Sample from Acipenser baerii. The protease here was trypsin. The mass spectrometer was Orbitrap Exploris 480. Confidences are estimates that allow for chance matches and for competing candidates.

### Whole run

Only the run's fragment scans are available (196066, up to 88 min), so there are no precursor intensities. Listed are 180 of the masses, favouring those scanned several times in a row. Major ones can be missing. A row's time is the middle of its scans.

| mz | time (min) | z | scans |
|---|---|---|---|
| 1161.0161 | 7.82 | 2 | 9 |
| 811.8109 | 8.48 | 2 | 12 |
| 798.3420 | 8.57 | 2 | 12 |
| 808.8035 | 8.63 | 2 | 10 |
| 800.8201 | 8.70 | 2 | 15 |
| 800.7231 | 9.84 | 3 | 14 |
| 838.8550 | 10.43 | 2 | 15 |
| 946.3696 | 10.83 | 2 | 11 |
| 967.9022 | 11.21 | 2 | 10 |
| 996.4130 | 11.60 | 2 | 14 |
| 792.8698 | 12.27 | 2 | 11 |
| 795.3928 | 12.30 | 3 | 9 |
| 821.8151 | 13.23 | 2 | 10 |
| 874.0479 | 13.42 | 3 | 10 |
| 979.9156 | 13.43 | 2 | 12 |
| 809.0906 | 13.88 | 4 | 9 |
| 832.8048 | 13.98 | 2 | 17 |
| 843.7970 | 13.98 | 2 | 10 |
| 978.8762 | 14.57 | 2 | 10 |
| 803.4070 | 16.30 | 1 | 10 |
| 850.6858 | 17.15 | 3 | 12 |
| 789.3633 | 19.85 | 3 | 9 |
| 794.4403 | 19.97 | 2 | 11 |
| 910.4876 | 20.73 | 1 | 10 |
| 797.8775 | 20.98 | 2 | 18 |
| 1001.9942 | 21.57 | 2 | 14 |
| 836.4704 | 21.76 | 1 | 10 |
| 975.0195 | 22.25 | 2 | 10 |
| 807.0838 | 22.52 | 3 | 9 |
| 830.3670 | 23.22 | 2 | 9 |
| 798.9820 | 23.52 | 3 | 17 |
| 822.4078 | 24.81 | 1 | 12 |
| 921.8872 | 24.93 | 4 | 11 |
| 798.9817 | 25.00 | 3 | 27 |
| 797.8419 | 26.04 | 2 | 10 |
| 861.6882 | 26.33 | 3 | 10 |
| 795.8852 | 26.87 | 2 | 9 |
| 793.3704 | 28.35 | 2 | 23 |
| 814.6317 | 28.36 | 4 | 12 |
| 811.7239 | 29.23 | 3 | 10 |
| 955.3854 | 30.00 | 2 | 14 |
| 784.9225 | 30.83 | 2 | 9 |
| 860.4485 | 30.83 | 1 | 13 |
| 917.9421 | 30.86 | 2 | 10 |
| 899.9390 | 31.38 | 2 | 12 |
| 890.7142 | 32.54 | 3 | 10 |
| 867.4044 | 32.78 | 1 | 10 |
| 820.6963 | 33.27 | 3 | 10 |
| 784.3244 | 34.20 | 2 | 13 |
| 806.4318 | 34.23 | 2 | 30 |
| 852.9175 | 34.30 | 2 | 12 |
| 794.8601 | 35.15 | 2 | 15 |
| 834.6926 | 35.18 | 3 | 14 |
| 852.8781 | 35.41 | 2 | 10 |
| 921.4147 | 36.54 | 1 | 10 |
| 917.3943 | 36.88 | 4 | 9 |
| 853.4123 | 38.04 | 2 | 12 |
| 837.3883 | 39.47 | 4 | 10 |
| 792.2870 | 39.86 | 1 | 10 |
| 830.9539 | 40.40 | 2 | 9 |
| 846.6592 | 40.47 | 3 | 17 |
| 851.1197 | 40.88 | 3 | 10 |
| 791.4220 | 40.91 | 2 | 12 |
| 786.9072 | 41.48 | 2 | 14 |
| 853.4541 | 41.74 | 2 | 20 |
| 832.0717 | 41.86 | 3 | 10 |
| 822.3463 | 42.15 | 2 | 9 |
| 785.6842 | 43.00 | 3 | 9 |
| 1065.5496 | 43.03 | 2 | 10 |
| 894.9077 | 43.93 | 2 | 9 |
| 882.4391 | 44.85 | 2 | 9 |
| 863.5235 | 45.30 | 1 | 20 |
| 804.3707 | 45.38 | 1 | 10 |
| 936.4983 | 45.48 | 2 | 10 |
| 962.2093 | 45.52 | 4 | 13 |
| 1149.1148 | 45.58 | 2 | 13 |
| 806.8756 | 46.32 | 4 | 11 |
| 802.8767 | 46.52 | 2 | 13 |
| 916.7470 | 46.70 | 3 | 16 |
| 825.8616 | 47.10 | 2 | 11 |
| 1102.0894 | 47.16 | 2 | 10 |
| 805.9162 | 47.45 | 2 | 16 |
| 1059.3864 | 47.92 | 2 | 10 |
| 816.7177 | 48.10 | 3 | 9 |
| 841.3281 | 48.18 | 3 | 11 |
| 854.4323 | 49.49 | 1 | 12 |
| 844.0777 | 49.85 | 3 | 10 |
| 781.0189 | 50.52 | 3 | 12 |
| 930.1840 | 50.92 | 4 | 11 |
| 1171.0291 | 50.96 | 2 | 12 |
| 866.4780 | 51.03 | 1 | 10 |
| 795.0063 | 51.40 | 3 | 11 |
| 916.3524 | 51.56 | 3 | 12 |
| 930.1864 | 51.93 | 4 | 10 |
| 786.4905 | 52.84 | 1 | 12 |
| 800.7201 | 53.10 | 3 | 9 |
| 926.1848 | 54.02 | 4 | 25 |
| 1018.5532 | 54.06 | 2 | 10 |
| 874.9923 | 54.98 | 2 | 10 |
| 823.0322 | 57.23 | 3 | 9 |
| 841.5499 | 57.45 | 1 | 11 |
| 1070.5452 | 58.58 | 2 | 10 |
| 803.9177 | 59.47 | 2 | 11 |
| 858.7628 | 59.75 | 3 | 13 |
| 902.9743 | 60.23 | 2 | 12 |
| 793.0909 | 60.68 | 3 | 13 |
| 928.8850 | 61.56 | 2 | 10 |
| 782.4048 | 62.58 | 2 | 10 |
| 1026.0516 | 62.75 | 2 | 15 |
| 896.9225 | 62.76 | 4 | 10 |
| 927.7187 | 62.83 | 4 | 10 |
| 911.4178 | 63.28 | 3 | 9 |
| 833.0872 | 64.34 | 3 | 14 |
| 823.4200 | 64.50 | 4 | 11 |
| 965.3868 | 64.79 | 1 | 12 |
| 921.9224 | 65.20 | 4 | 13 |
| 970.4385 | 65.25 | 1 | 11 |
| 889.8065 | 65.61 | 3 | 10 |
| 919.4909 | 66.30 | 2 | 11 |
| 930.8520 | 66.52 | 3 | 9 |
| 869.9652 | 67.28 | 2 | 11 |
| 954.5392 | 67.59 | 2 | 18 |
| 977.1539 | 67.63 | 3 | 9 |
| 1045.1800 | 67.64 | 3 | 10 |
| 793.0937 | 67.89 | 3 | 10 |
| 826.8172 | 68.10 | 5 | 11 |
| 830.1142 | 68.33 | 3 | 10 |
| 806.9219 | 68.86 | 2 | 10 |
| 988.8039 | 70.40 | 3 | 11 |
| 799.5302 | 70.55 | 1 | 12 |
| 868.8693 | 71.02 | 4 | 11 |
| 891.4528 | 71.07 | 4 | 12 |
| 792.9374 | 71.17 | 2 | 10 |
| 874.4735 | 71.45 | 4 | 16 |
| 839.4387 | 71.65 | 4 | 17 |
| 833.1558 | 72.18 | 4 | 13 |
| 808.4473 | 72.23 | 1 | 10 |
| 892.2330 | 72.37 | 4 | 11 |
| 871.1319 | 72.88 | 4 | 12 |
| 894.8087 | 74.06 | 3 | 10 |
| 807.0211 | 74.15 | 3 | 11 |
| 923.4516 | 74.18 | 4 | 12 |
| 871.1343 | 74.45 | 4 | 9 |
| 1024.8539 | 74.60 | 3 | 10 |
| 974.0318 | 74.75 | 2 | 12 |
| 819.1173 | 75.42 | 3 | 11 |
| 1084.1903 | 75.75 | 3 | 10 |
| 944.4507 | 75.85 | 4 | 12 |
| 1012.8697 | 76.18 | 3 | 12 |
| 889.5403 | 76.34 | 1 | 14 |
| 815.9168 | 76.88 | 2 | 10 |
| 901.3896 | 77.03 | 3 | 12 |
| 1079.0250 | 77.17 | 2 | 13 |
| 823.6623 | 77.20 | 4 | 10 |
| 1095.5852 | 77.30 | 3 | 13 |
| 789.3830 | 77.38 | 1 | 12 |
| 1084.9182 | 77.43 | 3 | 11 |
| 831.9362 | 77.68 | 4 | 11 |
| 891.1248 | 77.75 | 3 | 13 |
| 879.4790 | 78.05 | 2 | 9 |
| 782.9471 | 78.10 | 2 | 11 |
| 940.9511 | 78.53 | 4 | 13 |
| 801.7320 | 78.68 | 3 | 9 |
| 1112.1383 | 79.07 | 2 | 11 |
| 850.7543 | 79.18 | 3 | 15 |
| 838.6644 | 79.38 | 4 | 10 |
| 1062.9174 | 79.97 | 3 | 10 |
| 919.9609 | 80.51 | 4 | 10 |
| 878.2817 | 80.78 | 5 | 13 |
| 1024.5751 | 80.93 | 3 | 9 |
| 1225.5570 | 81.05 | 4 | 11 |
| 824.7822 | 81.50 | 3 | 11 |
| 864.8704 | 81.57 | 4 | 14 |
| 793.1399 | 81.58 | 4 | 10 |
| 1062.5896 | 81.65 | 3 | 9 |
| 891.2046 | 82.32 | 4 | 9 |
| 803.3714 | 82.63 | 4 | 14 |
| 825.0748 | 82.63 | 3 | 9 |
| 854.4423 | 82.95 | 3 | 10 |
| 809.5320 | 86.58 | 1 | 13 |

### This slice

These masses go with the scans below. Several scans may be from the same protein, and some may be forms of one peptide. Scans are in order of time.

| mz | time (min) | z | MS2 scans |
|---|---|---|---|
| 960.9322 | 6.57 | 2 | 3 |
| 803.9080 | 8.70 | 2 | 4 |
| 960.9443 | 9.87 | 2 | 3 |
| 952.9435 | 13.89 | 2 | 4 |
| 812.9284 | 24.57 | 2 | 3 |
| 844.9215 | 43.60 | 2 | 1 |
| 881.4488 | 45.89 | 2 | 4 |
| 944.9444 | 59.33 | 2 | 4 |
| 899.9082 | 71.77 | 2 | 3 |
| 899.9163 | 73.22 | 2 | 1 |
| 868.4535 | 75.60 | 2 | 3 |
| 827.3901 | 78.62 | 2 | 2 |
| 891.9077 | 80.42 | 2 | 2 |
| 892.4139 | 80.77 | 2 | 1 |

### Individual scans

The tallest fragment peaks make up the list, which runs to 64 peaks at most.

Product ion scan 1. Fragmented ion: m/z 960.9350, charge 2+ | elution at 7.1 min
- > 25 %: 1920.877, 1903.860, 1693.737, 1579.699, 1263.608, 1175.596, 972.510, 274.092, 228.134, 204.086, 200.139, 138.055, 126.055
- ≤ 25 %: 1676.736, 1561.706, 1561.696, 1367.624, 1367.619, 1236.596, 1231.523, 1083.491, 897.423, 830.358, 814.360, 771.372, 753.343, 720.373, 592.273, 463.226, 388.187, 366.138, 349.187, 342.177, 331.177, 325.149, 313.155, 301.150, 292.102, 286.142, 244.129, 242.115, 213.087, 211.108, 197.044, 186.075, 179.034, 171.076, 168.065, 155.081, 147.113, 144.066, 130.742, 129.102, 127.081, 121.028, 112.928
Candidate peptides:
  NLNPDMGTDKDKENW(ox)K | 90%
From: L-lactate dehydrogenase (EOD39_3490, A0A444UMS5, Acipenser ruthenus)
Ion assignments:
ion	m/z
y1 +K	147.11
y2 +W(ox)	349.19
y3 +N	463.23
y4 +E	592.27
y5 +K	720.37
y10	1236.60
y11 +M	1367.62
y13 +PD	1579.70
y14 +N	1693.74
b2 +NL	228.13
b3 +N	342.18
y1-H2O	129.10
y2-H2O	331.18
y13-H2O	1561.70
y14-NH3	1676.74
b2-NH3	211.11
b3-NH3	325.15
a2	200.14
prec	1920.88

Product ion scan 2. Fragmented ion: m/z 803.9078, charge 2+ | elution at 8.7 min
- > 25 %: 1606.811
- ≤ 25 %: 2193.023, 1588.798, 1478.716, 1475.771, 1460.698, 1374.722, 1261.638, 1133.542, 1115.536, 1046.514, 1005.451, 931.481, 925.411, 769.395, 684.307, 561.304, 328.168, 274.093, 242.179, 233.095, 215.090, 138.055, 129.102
Candidate peptides:
  MTLKSDEEEQLRK | 99%
From: L-lactate dehydrogenase (EOD39_3490, A0A444UMS5, Acipenser ruthenus)
Ion assignments:
ion	m/z
y7	931.48
y8 +D	1046.51
y9 +S	1133.54
y10 +K	1261.64
y11 +L	1374.72
y12 +T	1475.77
b2 +MT	233.10
b5 +LKS	561.30
b12	1460.70
y1-H2O	129.10
y9-H2O	1115.54
b3-H2O	328.17
prec	1606.81

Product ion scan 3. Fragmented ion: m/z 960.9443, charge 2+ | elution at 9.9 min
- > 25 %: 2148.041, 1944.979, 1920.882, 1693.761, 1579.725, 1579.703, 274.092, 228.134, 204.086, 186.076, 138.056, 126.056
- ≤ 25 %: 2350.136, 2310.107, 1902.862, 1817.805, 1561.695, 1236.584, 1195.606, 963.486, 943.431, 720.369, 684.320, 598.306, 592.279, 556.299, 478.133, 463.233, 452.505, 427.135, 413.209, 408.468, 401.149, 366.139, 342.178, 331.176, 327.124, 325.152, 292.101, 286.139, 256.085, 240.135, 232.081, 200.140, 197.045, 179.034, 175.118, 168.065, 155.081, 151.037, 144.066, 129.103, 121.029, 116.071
Same precursor as scan 1, but 3 min later. Recurring here: that scan's b2, b3, y3, y4, y5, y10, y13 and y14.
Candidate peptides:
  NLNPDMGTDKDKENW(ox)K | 75%
From: L-lactate dehydrogenase (EOD39_3490, A0A444UMS5, Acipenser ruthenus), if the peptide is right
Ion assignments:
ion	m/z
y3 +NW(ox)K	463.23
y4 +E	592.28
y5 +K	720.37
y7 +KD	963.49
y10 +GTD	1236.58
y11(2+) +M	684.32
y13 +PD	1579.70
y14 +N	1693.76
b2 +NL	228.13
b3 +N	342.18
y1-H2O	129.10
y2-H2O	331.18
y13-H2O	1561.70
b3-NH3	325.15
a2	200.14
prec	1920.88
internal-PDMG	401.15

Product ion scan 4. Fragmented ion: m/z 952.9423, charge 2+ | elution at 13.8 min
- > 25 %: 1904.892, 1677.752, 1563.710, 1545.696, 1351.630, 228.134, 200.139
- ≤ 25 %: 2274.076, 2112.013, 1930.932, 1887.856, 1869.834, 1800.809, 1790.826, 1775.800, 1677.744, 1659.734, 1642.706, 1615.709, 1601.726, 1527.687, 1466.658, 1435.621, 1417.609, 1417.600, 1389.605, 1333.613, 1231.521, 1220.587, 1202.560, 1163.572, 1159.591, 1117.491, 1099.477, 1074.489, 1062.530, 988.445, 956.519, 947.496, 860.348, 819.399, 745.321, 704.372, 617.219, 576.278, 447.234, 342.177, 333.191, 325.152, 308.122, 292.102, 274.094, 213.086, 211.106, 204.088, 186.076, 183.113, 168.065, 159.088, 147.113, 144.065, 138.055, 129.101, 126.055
Compared with scan 1, the neutral mass is about 15.99 Da lighter. Shared peaks include that scan's b2, b3 and y1. Shifted by that mass: scan 1's y3 to 447.23, y4 to 576.28, y5 to 704.37, y10 to 1220.59, y11 to 1351.63.
Candidate peptides:
  NLNPDMGTDKDKENWK | 99%
From: L-lactate dehydrogenase (EOD39_3490, A0A444UMS5, Acipenser ruthenus)
Ion assignments:
ion	m/z
y1 +K	147.11
y2 +W	333.19
y3 +N	447.23
y4 +E	576.28
y5 +K	704.37
y6 +D	819.40
y7 +K	947.50
y8 +D	1062.53
y9 +T	1163.57
y10 +G	1220.59
y11 +M	1351.63
y12 +D	1466.66
y13 +P	1563.71
y14 +N	1677.75
y15 +L	1790.83
b2 +NL	228.13
b3 +N	342.18
y1-H2O	129.10
y11-H2O	1333.61
y13-H2O	1545.70
y14-H2O	1659.73
b2-NH3	211.11
b3-NH3	325.15
a2	200.14
internal-PD	213.09
internal-PDMGTD	617.22

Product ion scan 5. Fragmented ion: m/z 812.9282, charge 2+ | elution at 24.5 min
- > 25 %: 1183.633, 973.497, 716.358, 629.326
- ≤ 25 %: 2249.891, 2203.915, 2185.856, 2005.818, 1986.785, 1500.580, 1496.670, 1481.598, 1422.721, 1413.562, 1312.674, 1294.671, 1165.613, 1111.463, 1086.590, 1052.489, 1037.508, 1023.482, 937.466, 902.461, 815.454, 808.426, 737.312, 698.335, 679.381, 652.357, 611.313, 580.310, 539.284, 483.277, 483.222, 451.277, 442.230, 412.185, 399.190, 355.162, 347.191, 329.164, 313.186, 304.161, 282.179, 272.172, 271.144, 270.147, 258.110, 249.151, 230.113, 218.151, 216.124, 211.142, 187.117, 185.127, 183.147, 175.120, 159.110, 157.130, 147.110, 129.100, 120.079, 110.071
Candidate peptides:
  AIQEPIASVSPGQEAK | 99%
From: Protein-glutamine gamma-glutamyltransferase 2 (TGL2, A0AAD8FUD1, Acipenser oxyrinchus)
Ion assignments:
ion	m/z
y2 +AK	218.15
y3 +E	347.19
y6 +PGQ	629.33
y7 +S	716.36
y9 +SV	902.46
y10 +A	973.50
y11 +I	1086.59
y12 +P	1183.63
y13 +E	1312.67
b2 +AI	185.13
b3 +Q	313.19
b4 +E	442.23
b5 +P	539.28
y6-H2O	611.31
y12-H2O	1165.61
y13-H2O	1294.67
y14-H2O	1422.72
internal-QE-CO	230.11
internal-QE	258.11
internal-QEP	355.16
internal-PGQE	412.19
internal-PGQEA	483.22

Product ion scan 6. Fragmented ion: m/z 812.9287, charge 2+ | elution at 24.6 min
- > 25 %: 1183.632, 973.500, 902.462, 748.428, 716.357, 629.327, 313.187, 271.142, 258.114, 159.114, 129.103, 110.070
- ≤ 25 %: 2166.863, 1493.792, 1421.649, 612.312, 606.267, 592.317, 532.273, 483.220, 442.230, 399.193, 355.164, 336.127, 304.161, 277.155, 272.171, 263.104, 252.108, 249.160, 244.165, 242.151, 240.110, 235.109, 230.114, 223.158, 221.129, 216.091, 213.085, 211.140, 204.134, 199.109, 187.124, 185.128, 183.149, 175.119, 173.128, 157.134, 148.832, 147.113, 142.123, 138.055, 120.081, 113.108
The same precursor as scan 5 and at about the same time. Recurring here: that scan's b2, b3, b4, y6, y7, y9, y10 and y12.
Candidate peptides:
  AIQEPIASVSPGQEAK | 99%
From: Protein-glutamine gamma-glutamyltransferase 2 (TGL2, A0AAD8FUD1, Acipenser oxyrinchus)
Ion assignments:
ion	m/z
y1 +K	147.11
y5	532.27
y6 +P	629.33
y7 +S	716.36
y9 +SV	902.46
y10 +A	973.50
y12 +PI	1183.63
y12(2+)	592.32
b2 +AI	185.13
b3 +Q	313.19
b4 +E	442.23
y1-H2O	129.10
a2	157.13
internal-QEP	355.16
internal-PGQEA	483.22

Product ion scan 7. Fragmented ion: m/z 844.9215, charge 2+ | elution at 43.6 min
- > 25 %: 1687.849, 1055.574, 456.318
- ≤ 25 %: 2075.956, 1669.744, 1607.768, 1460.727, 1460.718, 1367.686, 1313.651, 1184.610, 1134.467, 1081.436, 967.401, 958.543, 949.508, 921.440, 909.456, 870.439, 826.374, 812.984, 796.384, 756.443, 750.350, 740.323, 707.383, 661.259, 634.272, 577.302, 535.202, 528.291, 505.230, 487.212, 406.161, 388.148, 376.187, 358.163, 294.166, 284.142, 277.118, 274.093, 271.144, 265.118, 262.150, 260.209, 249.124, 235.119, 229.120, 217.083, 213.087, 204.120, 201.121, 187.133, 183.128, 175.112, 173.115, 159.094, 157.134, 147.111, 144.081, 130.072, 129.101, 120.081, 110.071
Candidate peptides:
  VEFEEPDSSGGVPVLK | 90%
From: Neural cell adhesion molecule 1 (EOD39_15184, A0A444UDP1, Acipenser ruthenus)
Ion assignments:
ion	m/z
y1 +K	147.11
y4 +PVL	456.32
y11	1055.57
y11(2+)	528.29
y12 +E	1184.61
y13 +E	1313.65
y14 +F	1460.73
b2 +VE	229.12
b3 +F	376.19
b4 +E	505.23
b5 +E	634.27
b11	1134.47
y1-H2O	129.10
a2	201.12
internal-PD	213.09
internal-EF-CO	249.12
internal-EF	277.12
internal-EFE-H2O	388.15
internal-EFE	406.16
internal-EFEE	535.20
immonium F	120.08

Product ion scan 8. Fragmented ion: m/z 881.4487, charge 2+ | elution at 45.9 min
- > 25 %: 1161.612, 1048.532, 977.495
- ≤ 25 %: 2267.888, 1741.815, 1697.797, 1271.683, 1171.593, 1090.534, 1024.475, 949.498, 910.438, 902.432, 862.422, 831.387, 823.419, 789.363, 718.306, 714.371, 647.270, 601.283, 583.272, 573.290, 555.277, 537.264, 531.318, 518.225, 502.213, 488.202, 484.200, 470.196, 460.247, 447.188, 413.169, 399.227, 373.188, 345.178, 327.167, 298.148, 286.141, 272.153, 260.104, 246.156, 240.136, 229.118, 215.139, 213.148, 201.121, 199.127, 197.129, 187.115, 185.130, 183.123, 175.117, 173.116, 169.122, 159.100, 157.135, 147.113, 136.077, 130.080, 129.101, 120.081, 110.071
Candidate peptides:
  EVSDGIIAPGYEAEALK | 99%
From: Bifunctional purine biosynthesis protein ATIC (EOD39_3103, A0A444UQ33, Acipenser ruthenus)
Ion assignments:
ion	m/z
y1 +K	147.11
y5	531.32
y7 +YE	823.42
y9 +PG	977.50
y10 +A	1048.53
y11 +I	1161.61
b2 +EV	229.12
b5 +SDG	488.20
b6 +I	601.28
b7 +I	714.37
y1-H2O	129.10
y8-H2O	862.42
b4-H2O	413.17
b6-H2O	583.27
a2	201.12
a6	573.29
internal-IA-CO	157.14
internal-IA	185.13
internal-DGI	286.14
internal-DGII	399.23
internal-PGYE	447.19
internal-PGYEA	518.23
internal-PGYEAE	647.27
immonium Y	136.08

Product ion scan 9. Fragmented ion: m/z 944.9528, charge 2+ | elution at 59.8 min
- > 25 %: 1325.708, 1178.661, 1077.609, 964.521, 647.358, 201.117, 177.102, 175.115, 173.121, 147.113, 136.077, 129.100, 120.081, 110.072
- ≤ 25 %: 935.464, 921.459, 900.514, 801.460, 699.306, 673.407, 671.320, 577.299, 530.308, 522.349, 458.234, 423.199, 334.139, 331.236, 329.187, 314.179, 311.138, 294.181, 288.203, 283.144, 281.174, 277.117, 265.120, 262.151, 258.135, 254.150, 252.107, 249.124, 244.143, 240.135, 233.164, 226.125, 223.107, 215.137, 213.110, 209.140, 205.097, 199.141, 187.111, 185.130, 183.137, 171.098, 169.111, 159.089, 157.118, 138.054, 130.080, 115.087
Candidate peptides:
  FEDGDFTLYQSNAILR | 99%
From: Glutathione S-transferase (EOD39_8627, A0A444U3A9, Acipenser ruthenus)
Ion assignments:
ion	m/z
y2 +LR	288.20
y6	673.41
y7 +Q	801.46
y8 +Y	964.52
y9 +L	1077.61
y10 +T	1178.66
y11 +F	1325.71
b2 +FE	277.12
y9-H2O(2+)	530.31
a2	249.12
immonium F	120.08
immonium Y	136.08

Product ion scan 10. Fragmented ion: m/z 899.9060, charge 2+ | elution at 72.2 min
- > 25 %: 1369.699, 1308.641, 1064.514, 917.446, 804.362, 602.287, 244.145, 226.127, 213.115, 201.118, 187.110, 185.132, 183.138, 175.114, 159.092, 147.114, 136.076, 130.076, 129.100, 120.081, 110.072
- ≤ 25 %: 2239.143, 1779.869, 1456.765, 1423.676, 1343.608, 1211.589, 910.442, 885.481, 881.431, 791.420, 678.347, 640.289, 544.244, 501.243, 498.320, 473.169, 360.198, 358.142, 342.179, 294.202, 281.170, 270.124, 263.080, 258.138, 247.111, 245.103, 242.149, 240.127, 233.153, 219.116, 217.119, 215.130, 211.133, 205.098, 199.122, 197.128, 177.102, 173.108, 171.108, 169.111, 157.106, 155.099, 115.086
Candidate peptides:
  EVM(ox)DPFFLW(ox)TGPDGR | 90%
From: Zona pellucida-binding protein 2 (EOD39_6360, A0A444UAC9, Acipenser ruthenus)
Ion assignments:
ion	m/z
y5	501.24
y6 +T	602.29
y7 +W(ox)	804.36
y8 +L	917.45
y9 +F	1064.51
y10 +F	1211.59
y11 +P	1308.64
y12 +D	1423.68
b3-H2O	358.14
b4-H2O	473.17
immonium F	120.08
immonium W	159.09

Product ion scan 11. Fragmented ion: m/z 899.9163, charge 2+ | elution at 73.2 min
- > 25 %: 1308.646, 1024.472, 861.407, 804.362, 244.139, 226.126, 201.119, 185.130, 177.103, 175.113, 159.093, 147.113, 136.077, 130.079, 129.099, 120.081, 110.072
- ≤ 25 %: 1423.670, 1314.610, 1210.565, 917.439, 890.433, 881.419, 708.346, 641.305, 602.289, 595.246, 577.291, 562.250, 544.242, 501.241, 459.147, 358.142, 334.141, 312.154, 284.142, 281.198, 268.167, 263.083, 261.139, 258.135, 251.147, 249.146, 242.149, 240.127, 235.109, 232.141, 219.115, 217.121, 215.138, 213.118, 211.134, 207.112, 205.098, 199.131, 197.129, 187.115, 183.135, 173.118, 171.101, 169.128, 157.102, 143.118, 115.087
Same precursor as scan 10. The peaks in common include that scan's y5, y6, y7, y8, y11 and y12.
Candidate peptides:
  EVM(ox)DPFFLW(ox)TGPDGR | 90%
From: Zona pellucida-binding protein 2 (EOD39_6360, A0A444UAC9, Acipenser ruthenus)
Ion assignments:
ion	m/z
y2 +GR	232.14
y5 +GPD	501.24
y6 +T	602.29
y7 +W(ox)	804.36
y8 +L	917.44
y11 +PFF	1308.65
y12 +D	1423.67
b3-CH4SO	312.15
b3-H2O	358.14
immonium F	120.08
immonium W	159.09

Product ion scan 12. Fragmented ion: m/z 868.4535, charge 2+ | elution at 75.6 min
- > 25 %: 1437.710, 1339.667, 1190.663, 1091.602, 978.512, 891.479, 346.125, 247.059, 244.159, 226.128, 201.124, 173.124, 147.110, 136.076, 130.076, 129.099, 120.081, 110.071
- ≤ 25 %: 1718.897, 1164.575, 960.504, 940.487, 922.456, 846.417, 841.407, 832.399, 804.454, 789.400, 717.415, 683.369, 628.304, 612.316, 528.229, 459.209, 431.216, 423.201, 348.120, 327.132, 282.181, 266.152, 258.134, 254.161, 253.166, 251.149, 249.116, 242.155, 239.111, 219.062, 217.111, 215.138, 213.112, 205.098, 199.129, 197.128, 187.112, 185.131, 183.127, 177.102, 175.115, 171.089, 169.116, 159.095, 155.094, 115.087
Candidate peptides:
  LSVPC(mmts)VLSSSGLSDVVK | 99%
From: L-lactate dehydrogenase (EOD39_3490, A0A444UMS5, Acipenser ruthenus)
Ion assignments:
ion	m/z
y7	717.42
y8 +S	804.45
y9 +S	891.48
y10 +S	978.51
y11 +L	1091.60
y12 +V	1190.66
y13 +C(mmts)	1339.67
b2 +LS	201.12
y10-H2O	960.50
b3-H2O	282.18
b5-H2O	528.23
internal-VPC(mmts)	346.13
internal-PC(mmts)VL	459.21

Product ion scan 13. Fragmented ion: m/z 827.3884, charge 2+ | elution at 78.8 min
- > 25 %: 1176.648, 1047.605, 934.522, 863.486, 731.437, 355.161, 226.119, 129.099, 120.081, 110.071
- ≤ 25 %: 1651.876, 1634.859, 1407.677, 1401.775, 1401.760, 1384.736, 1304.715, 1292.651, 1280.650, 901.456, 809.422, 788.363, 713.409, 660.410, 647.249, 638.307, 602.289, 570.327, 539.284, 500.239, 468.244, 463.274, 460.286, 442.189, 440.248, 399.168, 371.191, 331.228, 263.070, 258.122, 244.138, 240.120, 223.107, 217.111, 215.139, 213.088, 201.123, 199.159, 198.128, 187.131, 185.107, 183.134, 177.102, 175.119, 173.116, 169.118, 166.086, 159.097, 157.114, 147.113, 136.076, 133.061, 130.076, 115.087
Candidate peptides:
  VM(ox)DPFFLWTGPDGR | 70%
From: Zona pellucida-binding protein 2 (EOD39_6360, A0A444UAC9, Acipenser ruthenus), if the peptide is right
Ion assignments:
ion	m/z
y1 +R	175.12
y6	602.29
y7 +W	788.36
y8 +L	901.46
y11 +PFF	1292.65
y12 +D	1407.68
y11-NH3(2+)	638.31
immonium F	120.08

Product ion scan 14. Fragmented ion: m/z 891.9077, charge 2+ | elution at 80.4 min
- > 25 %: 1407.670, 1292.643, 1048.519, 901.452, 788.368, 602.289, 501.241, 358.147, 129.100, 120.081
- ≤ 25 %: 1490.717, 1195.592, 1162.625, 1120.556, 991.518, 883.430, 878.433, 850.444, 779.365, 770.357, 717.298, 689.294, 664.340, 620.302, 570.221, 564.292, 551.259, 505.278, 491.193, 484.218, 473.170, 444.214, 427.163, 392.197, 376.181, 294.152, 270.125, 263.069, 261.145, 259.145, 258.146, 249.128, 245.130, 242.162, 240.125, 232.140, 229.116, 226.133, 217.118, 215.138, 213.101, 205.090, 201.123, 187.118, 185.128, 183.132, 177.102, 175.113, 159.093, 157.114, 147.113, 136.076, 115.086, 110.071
Relative to scan 10, this peptide measures about 16.00 Da lighter. Recurring here: that scan's y5 and y6. Moved by the same mass: that scan's y7 to 788.37, y8 to 901.45, y9 to 1048.52, y10 to 1195.59, y11 to 1292.64.
Candidate peptides:
  EVM(ox)DPFFLWTGPDGR | 99%
From: Zona pellucida-binding protein 2 (EOD39_6360, A0A444UAC9, Acipenser ruthenus)
Ion assignments:
ion	m/z
y2 +GR	232.14
y5 +GPD	501.24
y6 +T	602.29
y7 +W	788.37
y8 +L	901.45
y9 +F	1048.52
y10 +F	1195.59
y11 +P	1292.64
y12 +D	1407.67
b2 +EV	229.12
y5-NH3	484.22
y7-H2O	770.36
b3-H2O	358.15
b4-H2O	473.17
b5-H2O	570.22
a2	201.12
internal-PF	245.13
internal-M(ox)D	263.07
internal-PFF	392.20
internal-PFFL	505.28
immonium F	120.08
immonium W	159.09

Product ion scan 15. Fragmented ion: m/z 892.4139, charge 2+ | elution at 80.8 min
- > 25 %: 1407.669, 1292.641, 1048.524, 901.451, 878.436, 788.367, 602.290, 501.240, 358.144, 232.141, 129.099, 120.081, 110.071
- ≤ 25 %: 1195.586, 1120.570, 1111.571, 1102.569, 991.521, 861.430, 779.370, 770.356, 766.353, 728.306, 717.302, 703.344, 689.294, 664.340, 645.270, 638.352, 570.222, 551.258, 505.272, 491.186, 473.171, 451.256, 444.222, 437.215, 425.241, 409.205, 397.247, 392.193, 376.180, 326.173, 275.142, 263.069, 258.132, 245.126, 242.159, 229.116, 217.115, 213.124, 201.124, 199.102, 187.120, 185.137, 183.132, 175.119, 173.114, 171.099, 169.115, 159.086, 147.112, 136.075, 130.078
Candidate peptides:
  EVM(ox)DPFFLWTGPDGR selected as M+1 | 99%
From: Zona pellucida-binding protein 2 (EOD39_6360, A0A444UAC9, Acipenser ruthenus)
Ion assignments:
ion	m/z
y1 +R	175.12
y2 +G	232.14
y4 +PD	444.22
y5 +G	501.24
y6 +T	602.29
y7 +W	788.37
y8 +L	901.45
y9 +F	1048.52
y10 +F	1195.59
y11 +P	1292.64
y12 +D	1407.67
b2 +EV	229.12
b4 +M(ox)D	491.19
y7-H2O	770.36
b3-H2O	358.14
b4-H2O	473.17
b5-H2O	570.22
b6-H2O	717.30
a2	201.12
internal-M(ox)D	263.07
immonium F	120.08

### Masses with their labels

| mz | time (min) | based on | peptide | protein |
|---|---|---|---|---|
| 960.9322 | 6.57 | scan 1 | NLNPDMGTDKDKENW(ox)K | L-lactate dehydrogenase (A0A444UMS5) |
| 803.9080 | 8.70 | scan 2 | MTLKSDEEEQLRK | L-lactate dehydrogenase (A0A444UMS5) |
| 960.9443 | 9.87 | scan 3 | NLNPDMGTDKDKENW(ox)K (uncertain) | L-lactate dehydrogenase (A0A444UMS5), if the peptide is right |
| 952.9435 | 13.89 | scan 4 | NLNPDMGTDKDKENWK | L-lactate dehydrogenase (A0A444UMS5) |
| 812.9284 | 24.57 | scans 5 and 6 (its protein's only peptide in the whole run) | AIQEPIASVSPGQEAK | TGL2 (rests on one peptide) |
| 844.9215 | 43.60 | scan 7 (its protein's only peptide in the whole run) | VEFEEPDSSGGVPVLK | Neural cell adhesion molecule 1 (A0A444UDP1) (rests on one peptide) |
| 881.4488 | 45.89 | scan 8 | EVSDGIIAPGYEAEALK | Bifunctional purine biosynthesis protein ATIC (A0A444UQ33) |
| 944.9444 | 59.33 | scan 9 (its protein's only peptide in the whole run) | FEDGDFTLYQSNAILR | Glutathione S-transferase (A0A444U3A9) (rests on one peptide) |
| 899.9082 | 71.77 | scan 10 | EVM(ox)DPFFLW(ox)TGPDGR | Zona pellucida-binding protein 2 (A0A444UAC9) |
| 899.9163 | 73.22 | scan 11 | EVM(ox)DPFFLW(ox)TGPDGR | Zona pellucida-binding protein 2 (A0A444UAC9) |
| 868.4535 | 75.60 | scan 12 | LSVPC(mmts)VLSSSGLSDVVK | L-lactate dehydrogenase (A0A444UMS5) |
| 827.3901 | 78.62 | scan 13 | VM(ox)DPFFLWTGPDGR (uncertain) | Zona pellucida-binding protein 2 (A0A444UAC9), if the peptide is right |
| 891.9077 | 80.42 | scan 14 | EVM(ox)DPFFLWTGPDGR | Zona pellucida-binding protein 2 (A0A444UAC9) |
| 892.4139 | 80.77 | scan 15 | EVM(ox)DPFFLWTGPDGR selected as M+1 | Zona pellucida-binding protein 2 (A0A444UAC9) |

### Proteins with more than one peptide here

- Scans 1, 2, 4 and 12: 3 peptides of L-lactate dehydrogenase (EOD39_3490, A0A444UMS5, Acipenser ruthenus). These scans cover residues 214-229 and 290-319 of its 333 residues. Scan 3 may belong here too.